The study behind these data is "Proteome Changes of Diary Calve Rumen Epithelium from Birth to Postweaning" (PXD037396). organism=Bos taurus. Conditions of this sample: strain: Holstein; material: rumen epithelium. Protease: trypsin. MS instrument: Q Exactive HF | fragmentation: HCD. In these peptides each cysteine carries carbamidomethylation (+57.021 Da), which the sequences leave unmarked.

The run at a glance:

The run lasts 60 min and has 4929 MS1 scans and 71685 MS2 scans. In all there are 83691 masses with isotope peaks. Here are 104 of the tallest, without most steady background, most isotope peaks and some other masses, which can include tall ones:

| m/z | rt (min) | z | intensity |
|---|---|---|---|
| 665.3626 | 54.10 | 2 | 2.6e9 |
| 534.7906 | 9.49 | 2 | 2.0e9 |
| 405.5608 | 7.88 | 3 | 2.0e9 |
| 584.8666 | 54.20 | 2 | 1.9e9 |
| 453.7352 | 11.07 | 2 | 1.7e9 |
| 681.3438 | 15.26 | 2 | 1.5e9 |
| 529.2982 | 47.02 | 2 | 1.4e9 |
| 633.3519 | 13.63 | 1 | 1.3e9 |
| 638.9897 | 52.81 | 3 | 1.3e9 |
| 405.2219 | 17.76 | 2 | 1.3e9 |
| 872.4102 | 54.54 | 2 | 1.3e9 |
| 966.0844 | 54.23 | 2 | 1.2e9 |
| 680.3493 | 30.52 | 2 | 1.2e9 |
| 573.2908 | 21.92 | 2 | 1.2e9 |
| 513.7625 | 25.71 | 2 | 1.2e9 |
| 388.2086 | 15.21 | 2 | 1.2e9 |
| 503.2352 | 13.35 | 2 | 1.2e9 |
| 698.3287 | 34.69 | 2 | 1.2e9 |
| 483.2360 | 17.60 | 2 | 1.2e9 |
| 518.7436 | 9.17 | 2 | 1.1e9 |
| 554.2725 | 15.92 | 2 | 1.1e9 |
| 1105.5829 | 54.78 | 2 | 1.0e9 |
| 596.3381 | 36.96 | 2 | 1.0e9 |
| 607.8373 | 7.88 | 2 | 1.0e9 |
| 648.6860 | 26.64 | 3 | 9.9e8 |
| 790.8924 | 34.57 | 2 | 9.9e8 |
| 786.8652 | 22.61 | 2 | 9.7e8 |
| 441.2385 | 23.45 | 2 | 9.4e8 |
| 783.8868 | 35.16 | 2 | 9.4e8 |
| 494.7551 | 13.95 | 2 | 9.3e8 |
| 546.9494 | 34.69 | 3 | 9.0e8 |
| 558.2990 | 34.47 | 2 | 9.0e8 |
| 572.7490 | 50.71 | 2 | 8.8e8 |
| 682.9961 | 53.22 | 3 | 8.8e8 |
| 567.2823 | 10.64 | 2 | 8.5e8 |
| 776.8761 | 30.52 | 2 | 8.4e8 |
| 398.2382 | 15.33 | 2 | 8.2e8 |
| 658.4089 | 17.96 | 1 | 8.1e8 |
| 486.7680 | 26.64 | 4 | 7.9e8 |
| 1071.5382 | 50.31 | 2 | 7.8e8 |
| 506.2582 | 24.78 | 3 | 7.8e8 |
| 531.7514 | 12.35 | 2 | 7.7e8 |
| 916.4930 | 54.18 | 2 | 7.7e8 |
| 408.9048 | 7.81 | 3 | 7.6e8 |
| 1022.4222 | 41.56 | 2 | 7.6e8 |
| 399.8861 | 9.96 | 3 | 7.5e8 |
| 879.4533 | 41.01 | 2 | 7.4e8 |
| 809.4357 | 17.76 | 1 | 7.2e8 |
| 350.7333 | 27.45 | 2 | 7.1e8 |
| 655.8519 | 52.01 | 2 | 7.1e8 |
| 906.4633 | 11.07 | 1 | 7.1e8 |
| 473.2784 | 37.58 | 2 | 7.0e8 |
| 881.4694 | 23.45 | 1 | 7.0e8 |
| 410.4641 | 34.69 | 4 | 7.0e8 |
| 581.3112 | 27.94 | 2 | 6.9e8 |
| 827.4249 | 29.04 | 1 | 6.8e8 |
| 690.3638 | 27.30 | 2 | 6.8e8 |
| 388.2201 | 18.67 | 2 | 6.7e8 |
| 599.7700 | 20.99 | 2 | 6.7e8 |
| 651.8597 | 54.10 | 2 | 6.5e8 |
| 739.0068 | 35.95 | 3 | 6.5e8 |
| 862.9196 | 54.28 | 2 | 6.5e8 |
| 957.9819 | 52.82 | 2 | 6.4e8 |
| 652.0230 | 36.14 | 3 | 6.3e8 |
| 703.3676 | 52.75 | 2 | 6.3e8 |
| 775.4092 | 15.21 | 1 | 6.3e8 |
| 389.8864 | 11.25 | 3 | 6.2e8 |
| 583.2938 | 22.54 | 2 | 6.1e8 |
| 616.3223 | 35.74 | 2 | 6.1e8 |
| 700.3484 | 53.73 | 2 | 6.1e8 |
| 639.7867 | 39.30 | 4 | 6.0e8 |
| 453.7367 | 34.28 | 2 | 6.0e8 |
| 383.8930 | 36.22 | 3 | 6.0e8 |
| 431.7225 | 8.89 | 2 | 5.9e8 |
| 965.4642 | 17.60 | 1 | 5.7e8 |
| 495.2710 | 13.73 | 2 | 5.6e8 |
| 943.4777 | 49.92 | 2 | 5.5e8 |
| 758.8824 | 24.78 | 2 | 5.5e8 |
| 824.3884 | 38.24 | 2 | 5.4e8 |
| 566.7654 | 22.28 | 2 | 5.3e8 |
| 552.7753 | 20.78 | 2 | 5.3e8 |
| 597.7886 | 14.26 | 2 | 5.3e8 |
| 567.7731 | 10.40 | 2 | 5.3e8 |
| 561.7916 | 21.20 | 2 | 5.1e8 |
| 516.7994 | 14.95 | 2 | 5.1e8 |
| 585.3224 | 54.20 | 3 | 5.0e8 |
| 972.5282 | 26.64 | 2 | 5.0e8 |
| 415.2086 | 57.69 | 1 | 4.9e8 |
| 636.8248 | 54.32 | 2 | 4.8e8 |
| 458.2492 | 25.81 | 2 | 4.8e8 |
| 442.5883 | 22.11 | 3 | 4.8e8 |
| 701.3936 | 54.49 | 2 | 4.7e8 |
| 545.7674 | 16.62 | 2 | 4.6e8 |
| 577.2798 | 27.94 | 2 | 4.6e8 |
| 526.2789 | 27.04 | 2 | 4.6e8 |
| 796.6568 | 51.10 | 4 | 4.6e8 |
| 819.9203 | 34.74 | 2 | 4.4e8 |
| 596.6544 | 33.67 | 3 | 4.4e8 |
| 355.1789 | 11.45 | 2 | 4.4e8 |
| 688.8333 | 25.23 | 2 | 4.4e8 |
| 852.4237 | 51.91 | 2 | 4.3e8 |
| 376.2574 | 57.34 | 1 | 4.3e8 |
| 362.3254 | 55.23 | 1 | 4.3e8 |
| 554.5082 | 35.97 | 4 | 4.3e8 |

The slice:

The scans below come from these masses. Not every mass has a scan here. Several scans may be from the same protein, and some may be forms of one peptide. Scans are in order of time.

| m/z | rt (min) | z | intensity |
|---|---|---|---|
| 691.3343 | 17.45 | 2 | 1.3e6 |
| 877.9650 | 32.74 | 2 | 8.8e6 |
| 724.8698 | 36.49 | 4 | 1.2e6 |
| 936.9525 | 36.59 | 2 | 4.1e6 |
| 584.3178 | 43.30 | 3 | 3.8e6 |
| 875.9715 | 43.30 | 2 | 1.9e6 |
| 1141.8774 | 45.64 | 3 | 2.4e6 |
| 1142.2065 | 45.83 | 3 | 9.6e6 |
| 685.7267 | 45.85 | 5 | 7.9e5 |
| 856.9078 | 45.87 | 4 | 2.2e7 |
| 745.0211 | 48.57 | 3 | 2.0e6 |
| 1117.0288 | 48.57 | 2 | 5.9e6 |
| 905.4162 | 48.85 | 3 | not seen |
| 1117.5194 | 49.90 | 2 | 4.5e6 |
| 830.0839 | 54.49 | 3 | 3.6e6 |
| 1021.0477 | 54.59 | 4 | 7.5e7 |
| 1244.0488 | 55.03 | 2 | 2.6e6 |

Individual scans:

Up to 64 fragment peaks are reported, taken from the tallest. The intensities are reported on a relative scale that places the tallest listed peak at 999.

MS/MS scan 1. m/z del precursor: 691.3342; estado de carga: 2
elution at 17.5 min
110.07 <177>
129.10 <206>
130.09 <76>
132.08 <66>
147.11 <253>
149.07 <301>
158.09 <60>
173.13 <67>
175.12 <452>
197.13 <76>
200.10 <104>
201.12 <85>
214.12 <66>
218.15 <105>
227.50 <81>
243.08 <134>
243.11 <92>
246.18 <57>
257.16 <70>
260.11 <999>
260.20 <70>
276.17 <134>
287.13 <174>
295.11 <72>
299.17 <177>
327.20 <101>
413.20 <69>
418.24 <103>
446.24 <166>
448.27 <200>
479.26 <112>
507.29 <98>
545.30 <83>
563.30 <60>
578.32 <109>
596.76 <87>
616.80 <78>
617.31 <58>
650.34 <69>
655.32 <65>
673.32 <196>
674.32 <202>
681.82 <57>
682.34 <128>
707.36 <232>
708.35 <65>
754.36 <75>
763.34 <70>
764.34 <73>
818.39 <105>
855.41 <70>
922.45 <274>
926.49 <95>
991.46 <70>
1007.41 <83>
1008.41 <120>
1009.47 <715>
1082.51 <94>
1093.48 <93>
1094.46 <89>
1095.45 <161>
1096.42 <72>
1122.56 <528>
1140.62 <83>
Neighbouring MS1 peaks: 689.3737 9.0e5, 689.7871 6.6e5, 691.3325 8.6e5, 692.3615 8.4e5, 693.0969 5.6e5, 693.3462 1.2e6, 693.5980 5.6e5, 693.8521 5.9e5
Top hit: MQISSQGSDSTLK
Probability correct: 99%
Annotated peaks:
110.07 <177> = unassigned
129.10 <206> = y1-H2O+
130.09 <76> = y1-NH3+
132.08 <66> = unassigned
147.11 <253> = y1+
149.07 <301> = unassigned
158.09 <60> = unassigned
173.13 <67> = IS-CO internal
175.12 <452> = unassigned
197.13 <76> = unassigned
200.10 <104> = unassigned
201.12 <85> = IS internal
214.12 <66> = unassigned
218.15 <105> = unassigned
227.50 <81> = unassigned
243.08 <134> = b2-NH3+
243.11 <92> = unassigned
246.18 <57> = unassigned
257.16 <70> = unassigned
260.11 <999> = b2+
260.20 <70> = y2+
276.17 <134> = unassigned
287.13 <174> = unassigned
295.11 <72> = unassigned
299.17 <177> = unassigned
327.20 <101> = unassigned
413.20 <69> = unassigned
418.24 <103> = unassigned
446.24 <166> = unassigned
448.27 <200> = y4+
479.26 <112> = unassigned
507.29 <98> = unassigned
545.30 <83> = unassigned
563.30 <60> = y5+
578.32 <109> = unassigned
596.76 <87> = unassigned
616.80 <78> = y12-H2O++
617.31 <58> = unassigned
650.34 <69> = y6+
655.32 <65> = unassigned
673.32 <196> = unassigned
674.32 <202> = unassigned
681.82 <57> = unassigned
682.34 <128> = unassigned
707.36 <232> = y7+
708.35 <65> = unassigned
754.36 <75> = unassigned
763.34 <70> = unassigned
764.34 <73> = unassigned
818.39 <105> = y8-NH3+
855.41 <70> = unassigned
922.45 <274> = y9+
926.49 <95> = unassigned
991.46 <70> = y10-H2O+
1007.41 <83> = unassigned
1008.41 <120> = unassigned
1009.47 <715> = y10+
1082.51 <94> = unassigned
1093.48 <93> = unassigned
1094.46 <89> = unassigned
1095.45 <161> = unassigned
1096.42 <72> = unassigned
1122.56 <528> = y11+
1140.62 <83> = unassigned

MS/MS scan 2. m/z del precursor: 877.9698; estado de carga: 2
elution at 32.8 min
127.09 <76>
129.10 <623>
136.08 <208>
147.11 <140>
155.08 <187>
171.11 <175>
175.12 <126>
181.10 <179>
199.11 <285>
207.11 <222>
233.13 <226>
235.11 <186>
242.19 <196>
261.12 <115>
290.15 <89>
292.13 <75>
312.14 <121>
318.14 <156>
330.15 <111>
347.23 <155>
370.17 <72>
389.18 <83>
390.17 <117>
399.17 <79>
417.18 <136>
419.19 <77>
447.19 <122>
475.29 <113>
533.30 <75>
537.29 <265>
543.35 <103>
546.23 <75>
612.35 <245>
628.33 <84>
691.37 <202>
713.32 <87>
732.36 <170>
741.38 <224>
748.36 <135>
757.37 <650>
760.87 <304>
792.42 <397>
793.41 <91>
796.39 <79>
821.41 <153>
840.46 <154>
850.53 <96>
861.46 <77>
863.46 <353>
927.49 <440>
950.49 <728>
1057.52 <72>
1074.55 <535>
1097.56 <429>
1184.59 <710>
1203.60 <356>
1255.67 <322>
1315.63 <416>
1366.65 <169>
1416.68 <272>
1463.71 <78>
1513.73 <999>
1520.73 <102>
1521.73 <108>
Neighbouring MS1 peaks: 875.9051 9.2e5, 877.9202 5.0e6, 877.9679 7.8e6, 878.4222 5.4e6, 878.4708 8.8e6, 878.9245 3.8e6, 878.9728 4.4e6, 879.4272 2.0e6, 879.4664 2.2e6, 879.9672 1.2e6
Top hit: LKPTMSFSATSASSLAR
Probability correct: 90%
Annotated peaks:
127.09 <76> = unassigned
129.10 <623> = unassigned
136.08 <208> = unassigned
147.11 <140> = unassigned
155.08 <187> = unassigned
171.11 <175> = PT-CO internal
175.12 <126> = y1+
181.10 <179> = PT-H2O internal
199.11 <285> = PT internal
207.11 <222> = SF-CO internal
233.13 <226> = unassigned
235.11 <186> = SF internal
242.19 <196> = b2+
261.12 <115> = unassigned
290.15 <89> = unassigned
292.13 <75> = unassigned
312.14 <121> = PTM-H2O internal
318.14 <156> = unassigned
330.15 <111> = PTM internal
347.23 <155> = unassigned
370.17 <72> = unassigned
389.18 <83> = unassigned
390.17 <117> = unassigned
399.17 <79> = unassigned
417.18 <136> = PTMS internal
419.19 <77> = unassigned
447.19 <122> = unassigned
475.29 <113> = unassigned
533.30 <75> = y5+
537.29 <265> = unassigned
543.35 <103> = unassigned
546.23 <75> = unassigned
612.35 <245> = unassigned
628.33 <84> = unassigned
691.37 <202> = y7+
713.32 <87> = unassigned
732.36 <170> = unassigned
741.38 <224> = unassigned
748.36 <135> = y15-H2O++
757.37 <650> = y15++
760.87 <304> = unassigned
792.42 <397> = y8+
793.41 <91> = unassigned
796.39 <79> = unassigned
821.41 <153> = y16++
840.46 <154> = unassigned
850.53 <96> = unassigned
861.46 <77> = unassigned
863.46 <353> = y9+
927.49 <440> = unassigned
950.49 <728> = y10+
1057.52 <72> = unassigned
1074.55 <535> = unassigned
1097.56 <429> = y11+
1184.59 <710> = y12+
1203.60 <356> = unassigned
1255.67 <322> = unassigned
1315.63 <416> = y13+
1366.65 <169> = unassigned
1416.68 <272> = y14+
1463.71 <78> = unassigned
1513.73 <999> = y15+
1520.73 <102> = unassigned
1521.73 <108> = unassigned

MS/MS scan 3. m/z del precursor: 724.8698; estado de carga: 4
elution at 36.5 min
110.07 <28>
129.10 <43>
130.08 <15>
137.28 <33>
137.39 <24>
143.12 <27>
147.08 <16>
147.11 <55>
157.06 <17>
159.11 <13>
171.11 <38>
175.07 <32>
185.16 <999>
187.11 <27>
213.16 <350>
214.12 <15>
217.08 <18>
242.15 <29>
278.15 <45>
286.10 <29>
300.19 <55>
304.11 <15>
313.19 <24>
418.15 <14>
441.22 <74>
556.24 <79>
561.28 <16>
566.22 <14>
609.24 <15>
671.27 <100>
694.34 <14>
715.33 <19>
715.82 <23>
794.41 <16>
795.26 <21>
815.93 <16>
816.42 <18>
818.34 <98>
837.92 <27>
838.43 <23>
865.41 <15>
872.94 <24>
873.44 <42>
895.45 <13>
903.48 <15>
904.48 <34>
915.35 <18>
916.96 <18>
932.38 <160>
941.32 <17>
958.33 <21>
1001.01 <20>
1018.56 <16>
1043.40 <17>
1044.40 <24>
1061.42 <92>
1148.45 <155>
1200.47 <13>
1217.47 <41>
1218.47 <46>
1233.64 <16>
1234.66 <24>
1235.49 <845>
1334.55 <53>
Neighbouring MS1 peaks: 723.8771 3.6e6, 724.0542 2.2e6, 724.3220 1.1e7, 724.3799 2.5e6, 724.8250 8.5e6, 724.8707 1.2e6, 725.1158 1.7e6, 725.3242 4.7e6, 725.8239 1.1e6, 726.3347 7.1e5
Top hit: no reliable match

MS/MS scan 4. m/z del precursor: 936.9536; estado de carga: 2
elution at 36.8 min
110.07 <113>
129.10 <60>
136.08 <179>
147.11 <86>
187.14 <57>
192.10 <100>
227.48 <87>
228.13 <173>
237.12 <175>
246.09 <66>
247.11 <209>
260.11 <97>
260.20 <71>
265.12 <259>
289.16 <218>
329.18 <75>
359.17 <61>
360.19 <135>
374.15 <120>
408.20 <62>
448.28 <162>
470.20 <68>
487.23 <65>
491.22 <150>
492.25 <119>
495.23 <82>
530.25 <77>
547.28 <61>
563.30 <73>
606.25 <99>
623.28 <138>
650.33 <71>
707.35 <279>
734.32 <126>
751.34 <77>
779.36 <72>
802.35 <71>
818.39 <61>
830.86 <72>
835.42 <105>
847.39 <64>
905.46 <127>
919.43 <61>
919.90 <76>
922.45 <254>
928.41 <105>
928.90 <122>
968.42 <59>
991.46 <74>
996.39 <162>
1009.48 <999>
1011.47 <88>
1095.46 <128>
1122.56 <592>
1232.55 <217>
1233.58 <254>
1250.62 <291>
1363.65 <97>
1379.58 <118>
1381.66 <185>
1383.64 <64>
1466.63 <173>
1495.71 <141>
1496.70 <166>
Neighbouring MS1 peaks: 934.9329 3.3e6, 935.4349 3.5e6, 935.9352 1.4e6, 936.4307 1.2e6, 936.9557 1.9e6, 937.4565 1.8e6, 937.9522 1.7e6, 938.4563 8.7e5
Relative to scan 1, the neutral mass is about 491.24 Da heavier. Recurring here: that scan's y2+, y4+, y5+, y6+, y7+, y9+, y10+ and y11+. Moved by the same mass: scan 1's b2+ to 751.34 (b6+ here).
Top hit: YTLNMQISSQGSDSTLK
Probability correct: 99%
Annotated peaks:
110.07 <113> = unassigned
129.10 <60> = y1-H2O+
136.08 <179> = immonium Y
147.11 <86> = y1+
187.14 <57> = unassigned
192.10 <100> = unassigned
227.48 <87> = unassigned
228.13 <173> = LN internal
237.12 <175> = a2+
246.09 <66> = NM internal
247.11 <209> = b2-H2O+
260.11 <97> = MQ internal
260.20 <71> = y2+
265.12 <259> = b2+
289.16 <218> = unassigned
329.18 <75> = unassigned
359.17 <61> = unassigned
360.19 <135> = b3-H2O+
374.15 <120> = NMQ internal
408.20 <62> = unassigned
448.28 <162> = y4+
470.20 <68> = unassigned
487.23 <65> = LNMQ internal
491.22 <150> = unassigned
492.25 <119> = b4+
495.23 <82> = unassigned
530.25 <77> = unassigned
547.28 <61> = unassigned
563.30 <73> = y5+
606.25 <99> = b5-NH3+
623.28 <138> = b5+
650.33 <71> = y6+
707.35 <279> = y7+
734.32 <126> = b6-NH3+
751.34 <77> = b6+
779.36 <72> = unassigned
802.35 <71> = unassigned
818.39 <61> = y8-NH3+
830.86 <72> = unassigned
835.42 <105> = y8+
847.39 <64> = b7-NH3+
905.46 <127> = unassigned
919.43 <61> = unassigned
919.90 <76> = unassigned
922.45 <254> = y9+
928.41 <105> = unassigned
928.90 <122> = unassigned
968.42 <59> = unassigned
991.46 <74> = y10-H2O+
996.39 <162> = unassigned
1009.48 <999> = y10+
1011.47 <88> = unassigned
1095.46 <128> = unassigned
1122.56 <592> = y11+
1232.55 <217> = unassigned
1233.58 <254> = y12-NH3+
1250.62 <291> = y12+
1363.65 <97> = y13-H2O+
1379.58 <118> = unassigned
1381.66 <185> = y13+
1383.64 <64> = unassigned
1466.63 <173> = unassigned
1495.71 <141> = y14+
1496.70 <166> = y14+ isotope

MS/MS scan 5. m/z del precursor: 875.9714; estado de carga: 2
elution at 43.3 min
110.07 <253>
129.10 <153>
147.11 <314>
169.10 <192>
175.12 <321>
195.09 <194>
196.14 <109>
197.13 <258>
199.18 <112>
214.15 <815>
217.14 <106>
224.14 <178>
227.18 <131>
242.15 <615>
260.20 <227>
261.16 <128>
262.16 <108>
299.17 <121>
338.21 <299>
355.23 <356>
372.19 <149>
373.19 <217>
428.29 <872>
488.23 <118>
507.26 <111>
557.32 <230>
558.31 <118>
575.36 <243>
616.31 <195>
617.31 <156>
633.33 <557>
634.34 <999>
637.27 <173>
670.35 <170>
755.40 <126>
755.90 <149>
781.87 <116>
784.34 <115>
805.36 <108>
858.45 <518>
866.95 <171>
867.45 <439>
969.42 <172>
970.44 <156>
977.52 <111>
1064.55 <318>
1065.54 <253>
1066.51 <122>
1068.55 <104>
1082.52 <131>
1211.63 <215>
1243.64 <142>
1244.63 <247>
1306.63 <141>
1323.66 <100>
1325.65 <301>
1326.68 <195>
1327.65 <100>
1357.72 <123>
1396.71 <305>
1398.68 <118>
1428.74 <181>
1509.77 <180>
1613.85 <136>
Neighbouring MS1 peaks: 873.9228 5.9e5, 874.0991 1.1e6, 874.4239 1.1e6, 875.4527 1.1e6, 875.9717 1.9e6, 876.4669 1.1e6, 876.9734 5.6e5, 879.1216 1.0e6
Top hit: QLLANFSCNKFPAIK
Probability correct: 99%
Annotated peaks:
110.07 <253> = unassigned
129.10 <153> = y1-H2O+
147.11 <314> = y1+
169.10 <192> = PA internal
175.12 <321> = unassigned
195.09 <194> = unassigned
196.14 <109> = unassigned
197.13 <258> = unassigned
199.18 <112> = LL-CO internal
214.15 <815> = a2+
217.14 <106> = unassigned
224.14 <178> = b2-H2O+
227.18 <131> = LL internal
242.15 <615> = b2+
260.20 <227> = y2+
261.16 <128> = unassigned
262.16 <108> = unassigned
299.17 <121> = LAN internal
338.21 <299> = b3-NH3+
355.23 <356> = b3+
372.19 <149> = unassigned
373.19 <217> = unassigned
428.29 <872> = y4+
488.23 <118> = unassigned
507.26 <111> = unassigned
557.32 <230> = unassigned
558.31 <118> = unassigned
575.36 <243> = y5+
616.31 <195> = unassigned
617.31 <156> = unassigned
633.33 <557> = unassigned
634.34 <999> = unassigned
637.27 <173> = unassigned
670.35 <170> = b6-NH3+
755.40 <126> = y13++
755.90 <149> = y13++ isotope
781.87 <116> = unassigned
784.34 <115> = unassigned
805.36 <108> = unassigned
858.45 <518> = unassigned
866.95 <171> = precursor-H2O++
867.45 <439> = precursor-NH3++
969.42 <172> = unassigned
970.44 <156> = unassigned
977.52 <111> = y8+
1064.55 <318> = y9+
1065.54 <253> = unassigned
1066.51 <122> = unassigned
1068.55 <104> = unassigned
1082.52 <131> = unassigned
1211.63 <215> = y10+
1243.64 <142> = unassigned
1244.63 <247> = unassigned
1306.63 <141> = b11-NH3+
1323.66 <100> = b11+
1325.65 <301> = y11+
1326.68 <195> = unassigned
1327.65 <100> = unassigned
1357.72 <123> = unassigned
1396.71 <305> = y12+
1398.68 <118> = unassigned
1428.74 <181> = unassigned
1509.77 <180> = y13+
1613.85 <136> = unassigned

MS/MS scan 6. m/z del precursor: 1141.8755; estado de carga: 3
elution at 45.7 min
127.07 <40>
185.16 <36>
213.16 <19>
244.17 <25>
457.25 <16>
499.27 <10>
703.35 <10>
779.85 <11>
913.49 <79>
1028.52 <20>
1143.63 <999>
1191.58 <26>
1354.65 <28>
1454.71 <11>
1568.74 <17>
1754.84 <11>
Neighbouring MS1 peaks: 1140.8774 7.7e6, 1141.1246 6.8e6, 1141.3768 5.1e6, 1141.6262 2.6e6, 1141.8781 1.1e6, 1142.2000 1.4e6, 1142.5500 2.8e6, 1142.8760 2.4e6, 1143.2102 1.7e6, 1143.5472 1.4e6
Top hit: VITNFNSAH[+15.9949]DTDQN[-17.0265]LSVDVYYDPLGRPMDK
Probability correct: 35%
Annotated peaks:
127.07 <40> = unassigned
185.16 <36> = a2+
213.16 <19> = b2+
244.17 <25> = unassigned
457.25 <16> = y8++
499.27 <10> = unassigned
703.35 <10> = y6+
779.85 <11> = unassigned
913.49 <79> = y8+
1028.52 <20> = y9+
1143.63 <999> = unassigned
1191.58 <26> = y10+
1354.65 <28> = y11+
1454.71 <11> = unassigned
1568.74 <17> = y13+
1754.84 <11> = y15+

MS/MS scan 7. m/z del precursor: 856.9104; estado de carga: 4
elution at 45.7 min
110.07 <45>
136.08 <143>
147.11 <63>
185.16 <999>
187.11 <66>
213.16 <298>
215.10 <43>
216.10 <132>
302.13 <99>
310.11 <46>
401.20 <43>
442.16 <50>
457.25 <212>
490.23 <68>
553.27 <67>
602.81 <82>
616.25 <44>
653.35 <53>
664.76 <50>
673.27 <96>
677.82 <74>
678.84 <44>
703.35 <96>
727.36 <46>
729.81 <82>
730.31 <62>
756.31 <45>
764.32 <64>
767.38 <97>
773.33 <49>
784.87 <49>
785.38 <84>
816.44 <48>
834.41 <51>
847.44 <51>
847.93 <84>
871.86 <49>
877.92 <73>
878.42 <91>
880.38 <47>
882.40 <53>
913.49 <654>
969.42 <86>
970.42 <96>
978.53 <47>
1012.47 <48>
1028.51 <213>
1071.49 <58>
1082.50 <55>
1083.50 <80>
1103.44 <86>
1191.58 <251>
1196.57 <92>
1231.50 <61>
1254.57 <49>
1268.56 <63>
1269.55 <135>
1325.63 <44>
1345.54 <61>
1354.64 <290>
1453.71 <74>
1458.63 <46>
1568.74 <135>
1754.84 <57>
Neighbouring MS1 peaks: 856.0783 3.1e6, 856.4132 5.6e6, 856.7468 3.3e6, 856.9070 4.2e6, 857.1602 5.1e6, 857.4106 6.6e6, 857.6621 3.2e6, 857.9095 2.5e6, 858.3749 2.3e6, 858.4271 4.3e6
Top hit: VITNFNSAHDTDQNLSVDVYYDPLGRPMDK
Probability correct: 90%
Annotated peaks:
110.07 <45> = immonium H
136.08 <143> = immonium Y
147.11 <63> = y1+
185.16 <999> = a2+
187.11 <66> = SV internal
213.16 <298> = b2+
215.10 <43> = VD internal
216.10 <132> = TN internal
302.13 <99> = SVD internal
310.11 <46> = unassigned
401.20 <43> = SVDV internal
442.16 <50> = YYD internal
457.25 <212> = y8++
490.23 <68> = y4+
553.27 <67> = unassigned
602.81 <82> = unassigned
616.25 <44> = unassigned
653.35 <53> = unassigned
664.76 <50> = unassigned
673.27 <96> = unassigned
677.82 <74> = y11++
678.84 <44> = unassigned
703.35 <96> = y6+
727.36 <46> = y12++
729.81 <82> = unassigned
730.31 <62> = unassigned
756.31 <45> = unassigned
764.32 <64> = unassigned
767.38 <97> = unassigned
773.33 <49> = unassigned
784.87 <49> = y13++
785.38 <84> = y13++ isotope
816.44 <48> = y7+
834.41 <51> = y14++
847.44 <51> = unassigned
847.93 <84> = unassigned
871.86 <49> = unassigned
877.92 <73> = y15++
878.42 <91> = y15++ isotope
880.38 <47> = unassigned
882.40 <53> = unassigned
913.49 <654> = y8+
969.42 <86> = unassigned
970.42 <96> = unassigned
978.53 <47> = unassigned
1012.47 <48> = unassigned
1028.51 <213> = y9+
1071.49 <58> = y28+++
1082.50 <55> = b10-NH3+
1083.50 <80> = unassigned
1103.44 <86> = unassigned
1191.58 <251> = y10+
1196.57 <92> = unassigned
1231.50 <61> = unassigned
1254.57 <49> = unassigned
1268.56 <63> = unassigned
1269.55 <135> = unassigned
1325.63 <44> = unassigned
1345.54 <61> = unassigned
1354.64 <290> = y11+
1453.71 <74> = y12+
1458.63 <46> = unassigned
1568.74 <135> = y13+
1754.84 <57> = y15+

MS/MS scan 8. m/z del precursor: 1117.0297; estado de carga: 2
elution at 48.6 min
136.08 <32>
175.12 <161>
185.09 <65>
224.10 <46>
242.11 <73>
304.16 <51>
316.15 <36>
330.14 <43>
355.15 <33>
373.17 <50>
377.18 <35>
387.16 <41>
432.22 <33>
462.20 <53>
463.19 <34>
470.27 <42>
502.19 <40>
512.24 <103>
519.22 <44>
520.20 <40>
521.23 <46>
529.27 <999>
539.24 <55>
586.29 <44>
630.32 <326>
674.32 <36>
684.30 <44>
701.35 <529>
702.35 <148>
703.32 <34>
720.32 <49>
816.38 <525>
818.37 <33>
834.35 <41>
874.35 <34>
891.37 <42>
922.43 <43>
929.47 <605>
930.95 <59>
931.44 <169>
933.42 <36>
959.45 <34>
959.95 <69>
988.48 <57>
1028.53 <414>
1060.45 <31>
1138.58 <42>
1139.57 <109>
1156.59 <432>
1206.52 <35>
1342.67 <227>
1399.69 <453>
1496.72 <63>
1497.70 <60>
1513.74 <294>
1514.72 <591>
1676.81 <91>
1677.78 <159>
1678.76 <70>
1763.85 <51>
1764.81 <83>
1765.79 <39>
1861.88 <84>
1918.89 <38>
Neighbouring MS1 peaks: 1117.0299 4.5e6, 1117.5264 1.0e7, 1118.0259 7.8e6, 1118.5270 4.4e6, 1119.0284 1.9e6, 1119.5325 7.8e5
Top hit: SDLGPSYNGWQVLDATPQER
Probability correct: 99%
Annotated peaks:
136.08 <32> = immonium Y
175.12 <161> = y1+
185.09 <65> = PS internal
224.10 <46> = GPS-H2O internal
242.11 <73> = GPS internal
304.16 <51> = y2+
316.15 <36> = b3+
330.14 <43> = unassigned
355.15 <33> = unassigned
373.17 <50> = b4+
377.18 <35> = unassigned
387.16 <41> = unassigned
432.22 <33> = y3+
462.20 <53> = PSYN internal
463.19 <34> = unassigned
470.27 <42> = unassigned
502.19 <40> = unassigned
512.24 <103> = y4-NH3+
519.22 <44> = PSYNG internal
520.20 <40> = unassigned
521.23 <46> = unassigned
529.27 <999> = y4+
539.24 <55> = b6-H2O+
586.29 <44> = unassigned
630.32 <326> = y5+
674.32 <36> = unassigned
684.30 <44> = unassigned
701.35 <529> = y6+
702.35 <148> = unassigned
703.32 <34> = unassigned
720.32 <49> = b7+
816.38 <525> = y7+
818.37 <33> = unassigned
834.35 <41> = b8+
874.35 <34> = b9-NH3+
891.37 <42> = unassigned
922.43 <43> = y16-NH3++
929.47 <605> = y8+
930.95 <59> = y16++
931.44 <169> = unassigned
933.42 <36> = unassigned
959.45 <34> = y17++
959.95 <69> = y17++ isotope
988.48 <57> = unassigned
1028.53 <414> = y9+
1060.45 <31> = unassigned
1138.58 <42> = y10-H2O+
1139.57 <109> = y10-NH3+
1156.59 <432> = y10+
1206.52 <35> = unassigned
1342.67 <227> = y11+
1399.69 <453> = y12+
1496.72 <63> = y13-NH3+
1497.70 <60> = unassigned
1513.74 <294> = y13+
1514.72 <591> = unassigned
1676.81 <91> = y14+
1677.78 <159> = unassigned
1678.76 <70> = unassigned
1763.85 <51> = unassigned
1764.81 <83> = unassigned
1765.79 <39> = unassigned
1861.88 <84> = unassigned
1918.89 <38> = unassigned

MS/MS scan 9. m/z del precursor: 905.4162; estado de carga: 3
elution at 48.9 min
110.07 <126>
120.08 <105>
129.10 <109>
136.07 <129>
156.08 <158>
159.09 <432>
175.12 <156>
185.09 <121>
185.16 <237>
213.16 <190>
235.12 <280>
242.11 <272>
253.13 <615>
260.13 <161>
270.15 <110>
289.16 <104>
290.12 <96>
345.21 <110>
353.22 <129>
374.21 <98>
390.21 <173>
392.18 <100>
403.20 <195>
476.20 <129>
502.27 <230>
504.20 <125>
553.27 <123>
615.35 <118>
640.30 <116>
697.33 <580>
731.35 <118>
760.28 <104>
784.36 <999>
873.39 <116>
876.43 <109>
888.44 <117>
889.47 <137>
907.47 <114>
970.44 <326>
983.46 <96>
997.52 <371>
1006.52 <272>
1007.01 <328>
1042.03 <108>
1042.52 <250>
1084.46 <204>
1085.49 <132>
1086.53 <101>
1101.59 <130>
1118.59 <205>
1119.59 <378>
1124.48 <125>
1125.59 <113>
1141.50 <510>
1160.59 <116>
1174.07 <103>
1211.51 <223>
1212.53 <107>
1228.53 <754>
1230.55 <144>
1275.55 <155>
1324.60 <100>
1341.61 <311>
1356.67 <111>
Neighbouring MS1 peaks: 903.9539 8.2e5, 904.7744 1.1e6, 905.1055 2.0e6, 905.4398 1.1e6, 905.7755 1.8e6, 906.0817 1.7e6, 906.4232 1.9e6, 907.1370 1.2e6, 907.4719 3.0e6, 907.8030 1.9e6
Top hit: VLSAMINGNDDSGVISGNWSGSYTGGR
Probability correct: 99%
Annotated peaks:
110.07 <126> = unassigned
120.08 <105> = unassigned
129.10 <109> = unassigned
136.07 <129> = immonium Y
156.08 <158> = unassigned
159.09 <432> = immonium W
175.12 <156> = y1+
185.09 <121> = unassigned
185.16 <237> = a2+
213.16 <190> = b2+
235.12 <280> = unassigned
242.11 <272> = unassigned
253.13 <615> = unassigned
260.13 <161> = unassigned
270.15 <110> = unassigned
289.16 <104> = y3+
290.12 <96> = SAM internal
345.21 <110> = unassigned
353.22 <129> = b4-H2O+
374.21 <98> = unassigned
390.21 <173> = y4+
392.18 <100> = unassigned
403.20 <195> = LSAM internal
476.20 <129> = unassigned
502.27 <230> = b5+
504.20 <125> = unassigned
553.27 <123> = y5+
615.35 <118> = b6+
640.30 <116> = y6+
697.33 <580> = y7+
731.35 <118> = unassigned
760.28 <104> = unassigned
784.36 <999> = y8+
873.39 <116> = unassigned
876.43 <109> = unassigned
888.44 <117> = unassigned
889.47 <137> = unassigned
907.47 <114> = unassigned
970.44 <326> = y9+
983.46 <96> = unassigned
997.52 <371> = unassigned
1006.52 <272> = unassigned
1007.01 <328> = unassigned
1042.03 <108> = unassigned
1042.52 <250> = unassigned
1084.46 <204> = y10+
1085.49 <132> = unassigned
1086.53 <101> = unassigned
1101.59 <130> = unassigned
1118.59 <205> = unassigned
1119.59 <378> = unassigned
1124.48 <125> = y11-NH3+
1125.59 <113> = unassigned
1141.50 <510> = y11+
1160.59 <116> = unassigned
1174.07 <103> = unassigned
1211.51 <223> = y12-NH3+
1212.53 <107> = unassigned
1228.53 <754> = y12+
1230.55 <144> = unassigned
1275.55 <155> = unassigned
1324.60 <100> = y13-NH3+
1341.61 <311> = y13+
1356.67 <111> = unassigned

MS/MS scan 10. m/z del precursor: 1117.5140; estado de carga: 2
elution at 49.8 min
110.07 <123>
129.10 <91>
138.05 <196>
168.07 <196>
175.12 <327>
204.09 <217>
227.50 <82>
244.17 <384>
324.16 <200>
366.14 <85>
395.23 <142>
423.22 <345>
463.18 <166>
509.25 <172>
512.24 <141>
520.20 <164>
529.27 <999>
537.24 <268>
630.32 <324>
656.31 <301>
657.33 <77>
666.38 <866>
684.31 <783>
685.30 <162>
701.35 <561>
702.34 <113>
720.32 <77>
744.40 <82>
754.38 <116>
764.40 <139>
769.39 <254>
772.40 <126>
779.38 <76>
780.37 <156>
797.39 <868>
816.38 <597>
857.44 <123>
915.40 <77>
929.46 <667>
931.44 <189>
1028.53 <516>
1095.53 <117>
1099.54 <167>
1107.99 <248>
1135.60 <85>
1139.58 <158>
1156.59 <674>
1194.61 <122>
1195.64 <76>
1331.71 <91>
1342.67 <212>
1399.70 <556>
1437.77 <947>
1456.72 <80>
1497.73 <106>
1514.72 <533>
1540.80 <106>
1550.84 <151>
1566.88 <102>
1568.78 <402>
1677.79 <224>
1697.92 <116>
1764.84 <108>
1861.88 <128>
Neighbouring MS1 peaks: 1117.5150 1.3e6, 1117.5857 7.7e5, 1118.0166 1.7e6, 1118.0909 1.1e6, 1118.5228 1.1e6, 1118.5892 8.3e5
Relative to scan 8, this peptide measures about 0.97 Da heavier. Recurring here: scan 8's y5+, y6+, y7+, y8+, y9+, y10+, y11+ and y12+. Moved by the same mass, divided by the ion's charge: scan 8's y13+ to 1514.72, y14+ to 1677.79, y16++ to 931.44.
Top hit: SDLGPSYN[+0.9840]GWQVLDATPQER
Probability correct: 99%
Annotated peaks:
110.07 <123> = unassigned
129.10 <91> = unassigned
138.05 <196> = unassigned
168.07 <196> = unassigned
175.12 <327> = y1+
204.09 <217> = unassigned
227.50 <82> = unassigned
244.17 <384> = unassigned
324.16 <200> = unassigned
366.14 <85> = unassigned
395.23 <142> = unassigned
423.22 <345> = unassigned
463.18 <166> = unassigned
509.25 <172> = unassigned
512.24 <141> = y4-NH3+
520.20 <164> = PSYN[+0.9840]G internal
529.27 <999> = y4+
537.24 <268> = unassigned
630.32 <324> = y5+
656.31 <301> = unassigned
657.33 <77> = unassigned
666.38 <866> = unassigned
684.31 <783> = unassigned
685.30 <162> = unassigned
701.35 <561> = y6+
702.34 <113> = unassigned
720.32 <77> = b7+
744.40 <82> = unassigned
754.38 <116> = unassigned
764.40 <139> = unassigned
769.39 <254> = unassigned
772.40 <126> = unassigned
779.38 <76> = unassigned
780.37 <156> = unassigned
797.39 <868> = unassigned
816.38 <597> = y7+
857.44 <123> = unassigned
915.40 <77> = unassigned
929.46 <667> = y8+
931.44 <189> = y16++
1028.53 <516> = y9+
1095.53 <117> = unassigned
1099.54 <167> = unassigned
1107.99 <248> = unassigned
1135.60 <85> = unassigned
1139.58 <158> = y10-NH3+
1156.59 <674> = y10+
1194.61 <122> = unassigned
1195.64 <76> = unassigned
1331.71 <91> = unassigned
1342.67 <212> = y11+
1399.70 <556> = y12+
1437.77 <947> = unassigned
1456.72 <80> = unassigned
1497.73 <106> = unassigned
1514.72 <533> = y13+
1540.80 <106> = unassigned
1550.84 <151> = unassigned
1566.88 <102> = unassigned
1568.78 <402> = unassigned
1677.79 <224> = y14+
1697.92 <116> = unassigned
1764.84 <108> = y15+
1861.88 <128> = y16+

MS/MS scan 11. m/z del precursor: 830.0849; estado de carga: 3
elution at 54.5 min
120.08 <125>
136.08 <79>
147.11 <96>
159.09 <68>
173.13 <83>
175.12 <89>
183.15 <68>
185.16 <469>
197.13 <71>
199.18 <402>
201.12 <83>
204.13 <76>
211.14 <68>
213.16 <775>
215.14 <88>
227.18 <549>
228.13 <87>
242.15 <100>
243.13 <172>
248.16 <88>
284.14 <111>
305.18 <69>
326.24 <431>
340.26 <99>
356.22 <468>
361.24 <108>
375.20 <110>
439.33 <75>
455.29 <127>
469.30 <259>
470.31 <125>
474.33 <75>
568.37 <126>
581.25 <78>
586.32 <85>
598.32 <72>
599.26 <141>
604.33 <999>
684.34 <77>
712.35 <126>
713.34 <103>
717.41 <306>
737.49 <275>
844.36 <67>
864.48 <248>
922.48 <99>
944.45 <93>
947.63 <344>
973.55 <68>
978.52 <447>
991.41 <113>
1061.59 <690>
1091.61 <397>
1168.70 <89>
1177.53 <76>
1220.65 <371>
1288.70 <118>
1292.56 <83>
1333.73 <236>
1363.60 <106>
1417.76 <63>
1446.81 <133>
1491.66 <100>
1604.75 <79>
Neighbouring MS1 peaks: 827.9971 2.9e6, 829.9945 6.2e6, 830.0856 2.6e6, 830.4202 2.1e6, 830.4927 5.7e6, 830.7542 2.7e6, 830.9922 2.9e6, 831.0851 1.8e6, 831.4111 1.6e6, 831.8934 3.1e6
Top hit: ILLFNPWLQADSVFMSNHAER
Probability correct: 99%
Annotated peaks:
120.08 <125> = immonium F
136.08 <79> = unassigned
147.11 <96> = unassigned
159.09 <68> = immonium W
173.13 <83> = unassigned
175.12 <89> = y1+
183.15 <68> = unassigned
185.16 <469> = unassigned
197.13 <71> = unassigned
199.18 <402> = a2+
201.12 <83> = unassigned
204.13 <76> = unassigned
211.14 <68> = unassigned
213.16 <775> = unassigned
215.14 <88> = unassigned
227.18 <549> = b2+
228.13 <87> = unassigned
242.15 <100> = unassigned
243.13 <172> = unassigned
248.16 <88> = unassigned
284.14 <111> = unassigned
305.18 <69> = unassigned
326.24 <431> = unassigned
340.26 <99> = b3+
356.22 <468> = unassigned
361.24 <108> = unassigned
375.20 <110> = y3+
439.33 <75> = unassigned
455.29 <127> = unassigned
469.30 <259> = unassigned
470.31 <125> = unassigned
474.33 <75> = unassigned
568.37 <126> = unassigned
581.25 <78> = unassigned
586.32 <85> = unassigned
598.32 <72> = unassigned
599.26 <141> = unassigned
604.33 <999> = unassigned
684.34 <77> = unassigned
712.35 <126> = unassigned
713.34 <103> = y6+
717.41 <306> = unassigned
737.49 <275> = unassigned
844.36 <67> = y7+
864.48 <248> = unassigned
922.48 <99> = unassigned
944.45 <93> = y16++
947.63 <344> = unassigned
973.55 <68> = unassigned
978.52 <447> = unassigned
991.41 <113> = unassigned
1061.59 <690> = unassigned
1091.61 <397> = unassigned
1168.70 <89> = unassigned
1177.53 <76> = y10+
1220.65 <371> = unassigned
1288.70 <118> = unassigned
1292.56 <83> = y11+
1333.73 <236> = unassigned
1363.60 <106> = y12+
1417.76 <63> = unassigned
1446.81 <133> = unassigned
1491.66 <100> = y13+
1604.75 <79> = y14+

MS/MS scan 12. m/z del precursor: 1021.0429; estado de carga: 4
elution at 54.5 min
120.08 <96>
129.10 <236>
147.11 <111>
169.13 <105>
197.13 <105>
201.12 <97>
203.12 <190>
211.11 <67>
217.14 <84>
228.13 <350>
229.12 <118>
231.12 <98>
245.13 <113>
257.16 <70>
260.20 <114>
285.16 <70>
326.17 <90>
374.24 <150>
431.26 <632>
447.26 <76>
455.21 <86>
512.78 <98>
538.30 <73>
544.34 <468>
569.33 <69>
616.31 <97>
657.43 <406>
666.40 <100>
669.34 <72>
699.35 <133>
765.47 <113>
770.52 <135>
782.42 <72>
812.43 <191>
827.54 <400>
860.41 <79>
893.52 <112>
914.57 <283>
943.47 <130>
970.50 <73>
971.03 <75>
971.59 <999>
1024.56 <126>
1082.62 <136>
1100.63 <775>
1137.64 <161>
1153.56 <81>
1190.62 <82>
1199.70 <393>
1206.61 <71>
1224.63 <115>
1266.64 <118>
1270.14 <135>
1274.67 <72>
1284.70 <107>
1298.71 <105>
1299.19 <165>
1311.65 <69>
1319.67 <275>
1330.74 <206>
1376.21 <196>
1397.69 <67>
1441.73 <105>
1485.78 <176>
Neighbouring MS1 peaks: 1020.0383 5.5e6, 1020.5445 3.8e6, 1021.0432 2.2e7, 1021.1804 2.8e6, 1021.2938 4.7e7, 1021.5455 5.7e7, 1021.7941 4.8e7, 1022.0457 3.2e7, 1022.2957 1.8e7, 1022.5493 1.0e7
Top hit: VQKPVNVQMLFSNPLDEPVKDCVLMVEGSGLLLGNLK
Probability correct: 99%
Annotated peaks:
120.08 <96> = immonium F
129.10 <236> = y1-H2O+
147.11 <111> = y1+
169.13 <105> = PV-CO internal
197.13 <105> = PV internal
201.12 <97> = LD-CO internal
203.12 <190> = MV-CO internal
211.11 <67> = b2-NH3+
217.14 <84> = ML-CO internal
228.13 <350> = b2+
229.12 <118> = LD internal
231.12 <98> = MV internal
245.13 <113> = ML internal
257.16 <70> = QK internal
260.20 <114> = y2+
285.16 <70> = LGN internal
326.17 <90> = PLD internal
374.24 <150> = y3+
431.26 <632> = y4+
447.26 <76> = b8++
455.21 <86> = PLDE internal
512.78 <98> = b9++
538.30 <73> = PVNVQ internal
544.34 <468> = y5+
569.33 <69> = unassigned
616.31 <97> = unassigned
657.43 <406> = y6+
666.40 <100> = b6+
669.34 <72> = PVNVQM internal
699.35 <133> = PVKDCV internal
765.47 <113> = b7+
770.52 <135> = y7+
782.42 <72> = unassigned
812.43 <191> = unassigned
827.54 <400> = y8+
860.41 <79> = unassigned
893.52 <112> = b8+
914.57 <283> = y9+
943.47 <130> = unassigned
970.50 <73> = b17++
971.03 <75> = unassigned
971.59 <999> = y10+
1024.56 <126> = b9+
1082.62 <136> = y11-H2O+
1100.63 <775> = y11+
1137.64 <161> = b10+
1153.56 <81> = unassigned
1190.62 <82> = unassigned
1199.70 <393> = y12+
1206.61 <71> = unassigned
1224.63 <115> = unassigned
1266.64 <118> = unassigned
1270.14 <135> = b22++
1274.67 <72> = b35+++
1284.70 <107> = b11+
1298.71 <105> = unassigned
1299.19 <165> = unassigned
1311.65 <69> = unassigned
1319.67 <275> = b23++
1330.74 <206> = y13+
1376.21 <196> = b24++
1397.69 <67> = unassigned
1441.73 <105> = b25++
1485.78 <176> = b13+

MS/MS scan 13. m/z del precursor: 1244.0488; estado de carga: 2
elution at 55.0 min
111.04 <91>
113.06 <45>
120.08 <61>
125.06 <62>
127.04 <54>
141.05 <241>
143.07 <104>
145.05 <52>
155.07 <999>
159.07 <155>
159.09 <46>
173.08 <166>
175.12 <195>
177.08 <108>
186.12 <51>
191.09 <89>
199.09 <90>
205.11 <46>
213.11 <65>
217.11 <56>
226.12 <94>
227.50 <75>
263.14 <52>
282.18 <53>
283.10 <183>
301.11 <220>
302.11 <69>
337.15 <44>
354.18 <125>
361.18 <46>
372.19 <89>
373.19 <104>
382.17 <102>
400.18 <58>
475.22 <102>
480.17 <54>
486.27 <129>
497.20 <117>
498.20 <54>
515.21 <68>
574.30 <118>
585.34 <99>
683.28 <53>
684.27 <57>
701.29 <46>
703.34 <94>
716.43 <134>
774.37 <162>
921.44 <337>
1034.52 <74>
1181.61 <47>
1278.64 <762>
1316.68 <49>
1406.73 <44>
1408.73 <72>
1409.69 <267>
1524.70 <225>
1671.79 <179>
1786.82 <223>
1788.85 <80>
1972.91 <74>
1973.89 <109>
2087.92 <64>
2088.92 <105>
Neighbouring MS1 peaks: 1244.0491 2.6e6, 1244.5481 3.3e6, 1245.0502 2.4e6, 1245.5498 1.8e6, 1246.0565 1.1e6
Top hit: EGNVDWDFDMPFIFAEVNADR
Probability correct: 99%
Annotated peaks:
111.04 <91> = unassigned
113.06 <45> = unassigned
120.08 <61> = immonium F
125.06 <62> = unassigned
127.04 <54> = unassigned
141.05 <241> = unassigned
143.07 <104> = unassigned
145.05 <52> = unassigned
155.07 <999> = unassigned
159.07 <155> = unassigned
159.09 <46> = immonium W
173.08 <166> = unassigned
175.12 <195> = y1+
177.08 <108> = unassigned
186.12 <51> = unassigned
191.09 <89> = unassigned
199.09 <90> = unassigned
205.11 <46> = unassigned
213.11 <65> = unassigned
217.11 <56> = unassigned
226.12 <94> = unassigned
227.50 <75> = unassigned
263.14 <52> = unassigned
282.18 <53> = unassigned
283.10 <183> = b3-H2O+
301.11 <220> = b3+
302.11 <69> = DW internal
337.15 <44> = unassigned
354.18 <125> = unassigned
361.18 <46> = y3+
372.19 <89> = a4+
373.19 <104> = unassigned
382.17 <102> = b4-H2O+
400.18 <58> = b4+
475.22 <102> = y4+
480.17 <54> = unassigned
486.27 <129> = unassigned
497.20 <117> = b5-H2O+
498.20 <54> = unassigned
515.21 <68> = b5+
574.30 <118> = y5+
585.34 <99> = unassigned
683.28 <53> = b6-H2O+
684.27 <57> = b6-NH3+
701.29 <46> = b6+
703.34 <94> = y6+
716.43 <134> = unassigned
774.37 <162> = y7+
921.44 <337> = y8+
1034.52 <74> = y9+
1181.61 <47> = y10+
1278.64 <762> = y11+
1316.68 <49> = unassigned
1406.73 <44> = unassigned
1408.73 <72> = unassigned
1409.69 <267> = y12+
1524.70 <225> = y13+
1671.79 <179> = y14+
1786.82 <223> = y15+
1788.85 <80> = unassigned
1972.91 <74> = y16+
1973.89 <109> = unassigned
2087.92 <64> = y17+
2088.92 <105> = y17+ isotope

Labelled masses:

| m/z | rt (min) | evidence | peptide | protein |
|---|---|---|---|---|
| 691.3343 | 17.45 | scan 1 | MQISSQGSDSTLK | TGM3 |
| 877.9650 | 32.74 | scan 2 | LKPTMSFSATSASSLAR | TGM3 |
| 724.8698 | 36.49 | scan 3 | unknown | - |
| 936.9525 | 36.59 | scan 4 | YTLNMQISSQGSDSTLK | TGM3 |
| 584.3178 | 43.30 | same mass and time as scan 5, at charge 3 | QLLANFSCNKFPAIK | TGM3 |
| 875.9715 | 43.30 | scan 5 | QLLANFSCNKFPAIK | TGM3 |
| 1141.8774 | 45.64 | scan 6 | VITNFNSAH[+15.9949]DTDQN[-17.0265]LSVDVYYDPLGRPMDK (only a guess) | TGM3, if the peptide is right |
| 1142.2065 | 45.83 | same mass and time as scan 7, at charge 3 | VITNFNSAHDTDQNLSVDVYYDPLGRPMDK | TGM3 |
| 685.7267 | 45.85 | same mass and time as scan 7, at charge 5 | VITNFNSAHDTDQNLSVDVYYDPLGRPMDK | TGM3 |
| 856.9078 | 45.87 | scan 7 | VITNFNSAHDTDQNLSVDVYYDPLGRPMDK | TGM3 |
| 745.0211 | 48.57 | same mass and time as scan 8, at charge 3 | SDLGPSYNGWQVLDATPQER | TGM3 |
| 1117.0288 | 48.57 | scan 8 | SDLGPSYNGWQVLDATPQER | TGM3 |
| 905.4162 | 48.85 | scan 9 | VLSAMINGNDDSGVISGNWSGSYTGGR | TGM3 |
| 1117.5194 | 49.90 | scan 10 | SDLGPSYN[+0.9840]GWQVLDATPQER | TGM3 |
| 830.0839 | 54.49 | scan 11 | ILLFNPWLQADSVFMSNHAER | TGM3 |
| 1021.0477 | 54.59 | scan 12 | VQKPVNVQMLFSNPLDEPVKDCVLMVEGSGLLLGNLK | TGM3 |
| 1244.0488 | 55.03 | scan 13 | EGNVDWDFDMPFIFAEVNADR | TGM3 |

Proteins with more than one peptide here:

- Scans 1, 2, 4, 5, 7, 8, 9, 10, 11, 12 and 13: 10 peptides of Protein-glutamine gamma-glutamyltransferase E (TGM3, A6QP57). These scans cover residues 110-126, 131-151, 218-244, 292-321, 340-359, 376-396, 458-474, 605-641 and 668-682 of its 691 residues. Scan 6 may belong here too.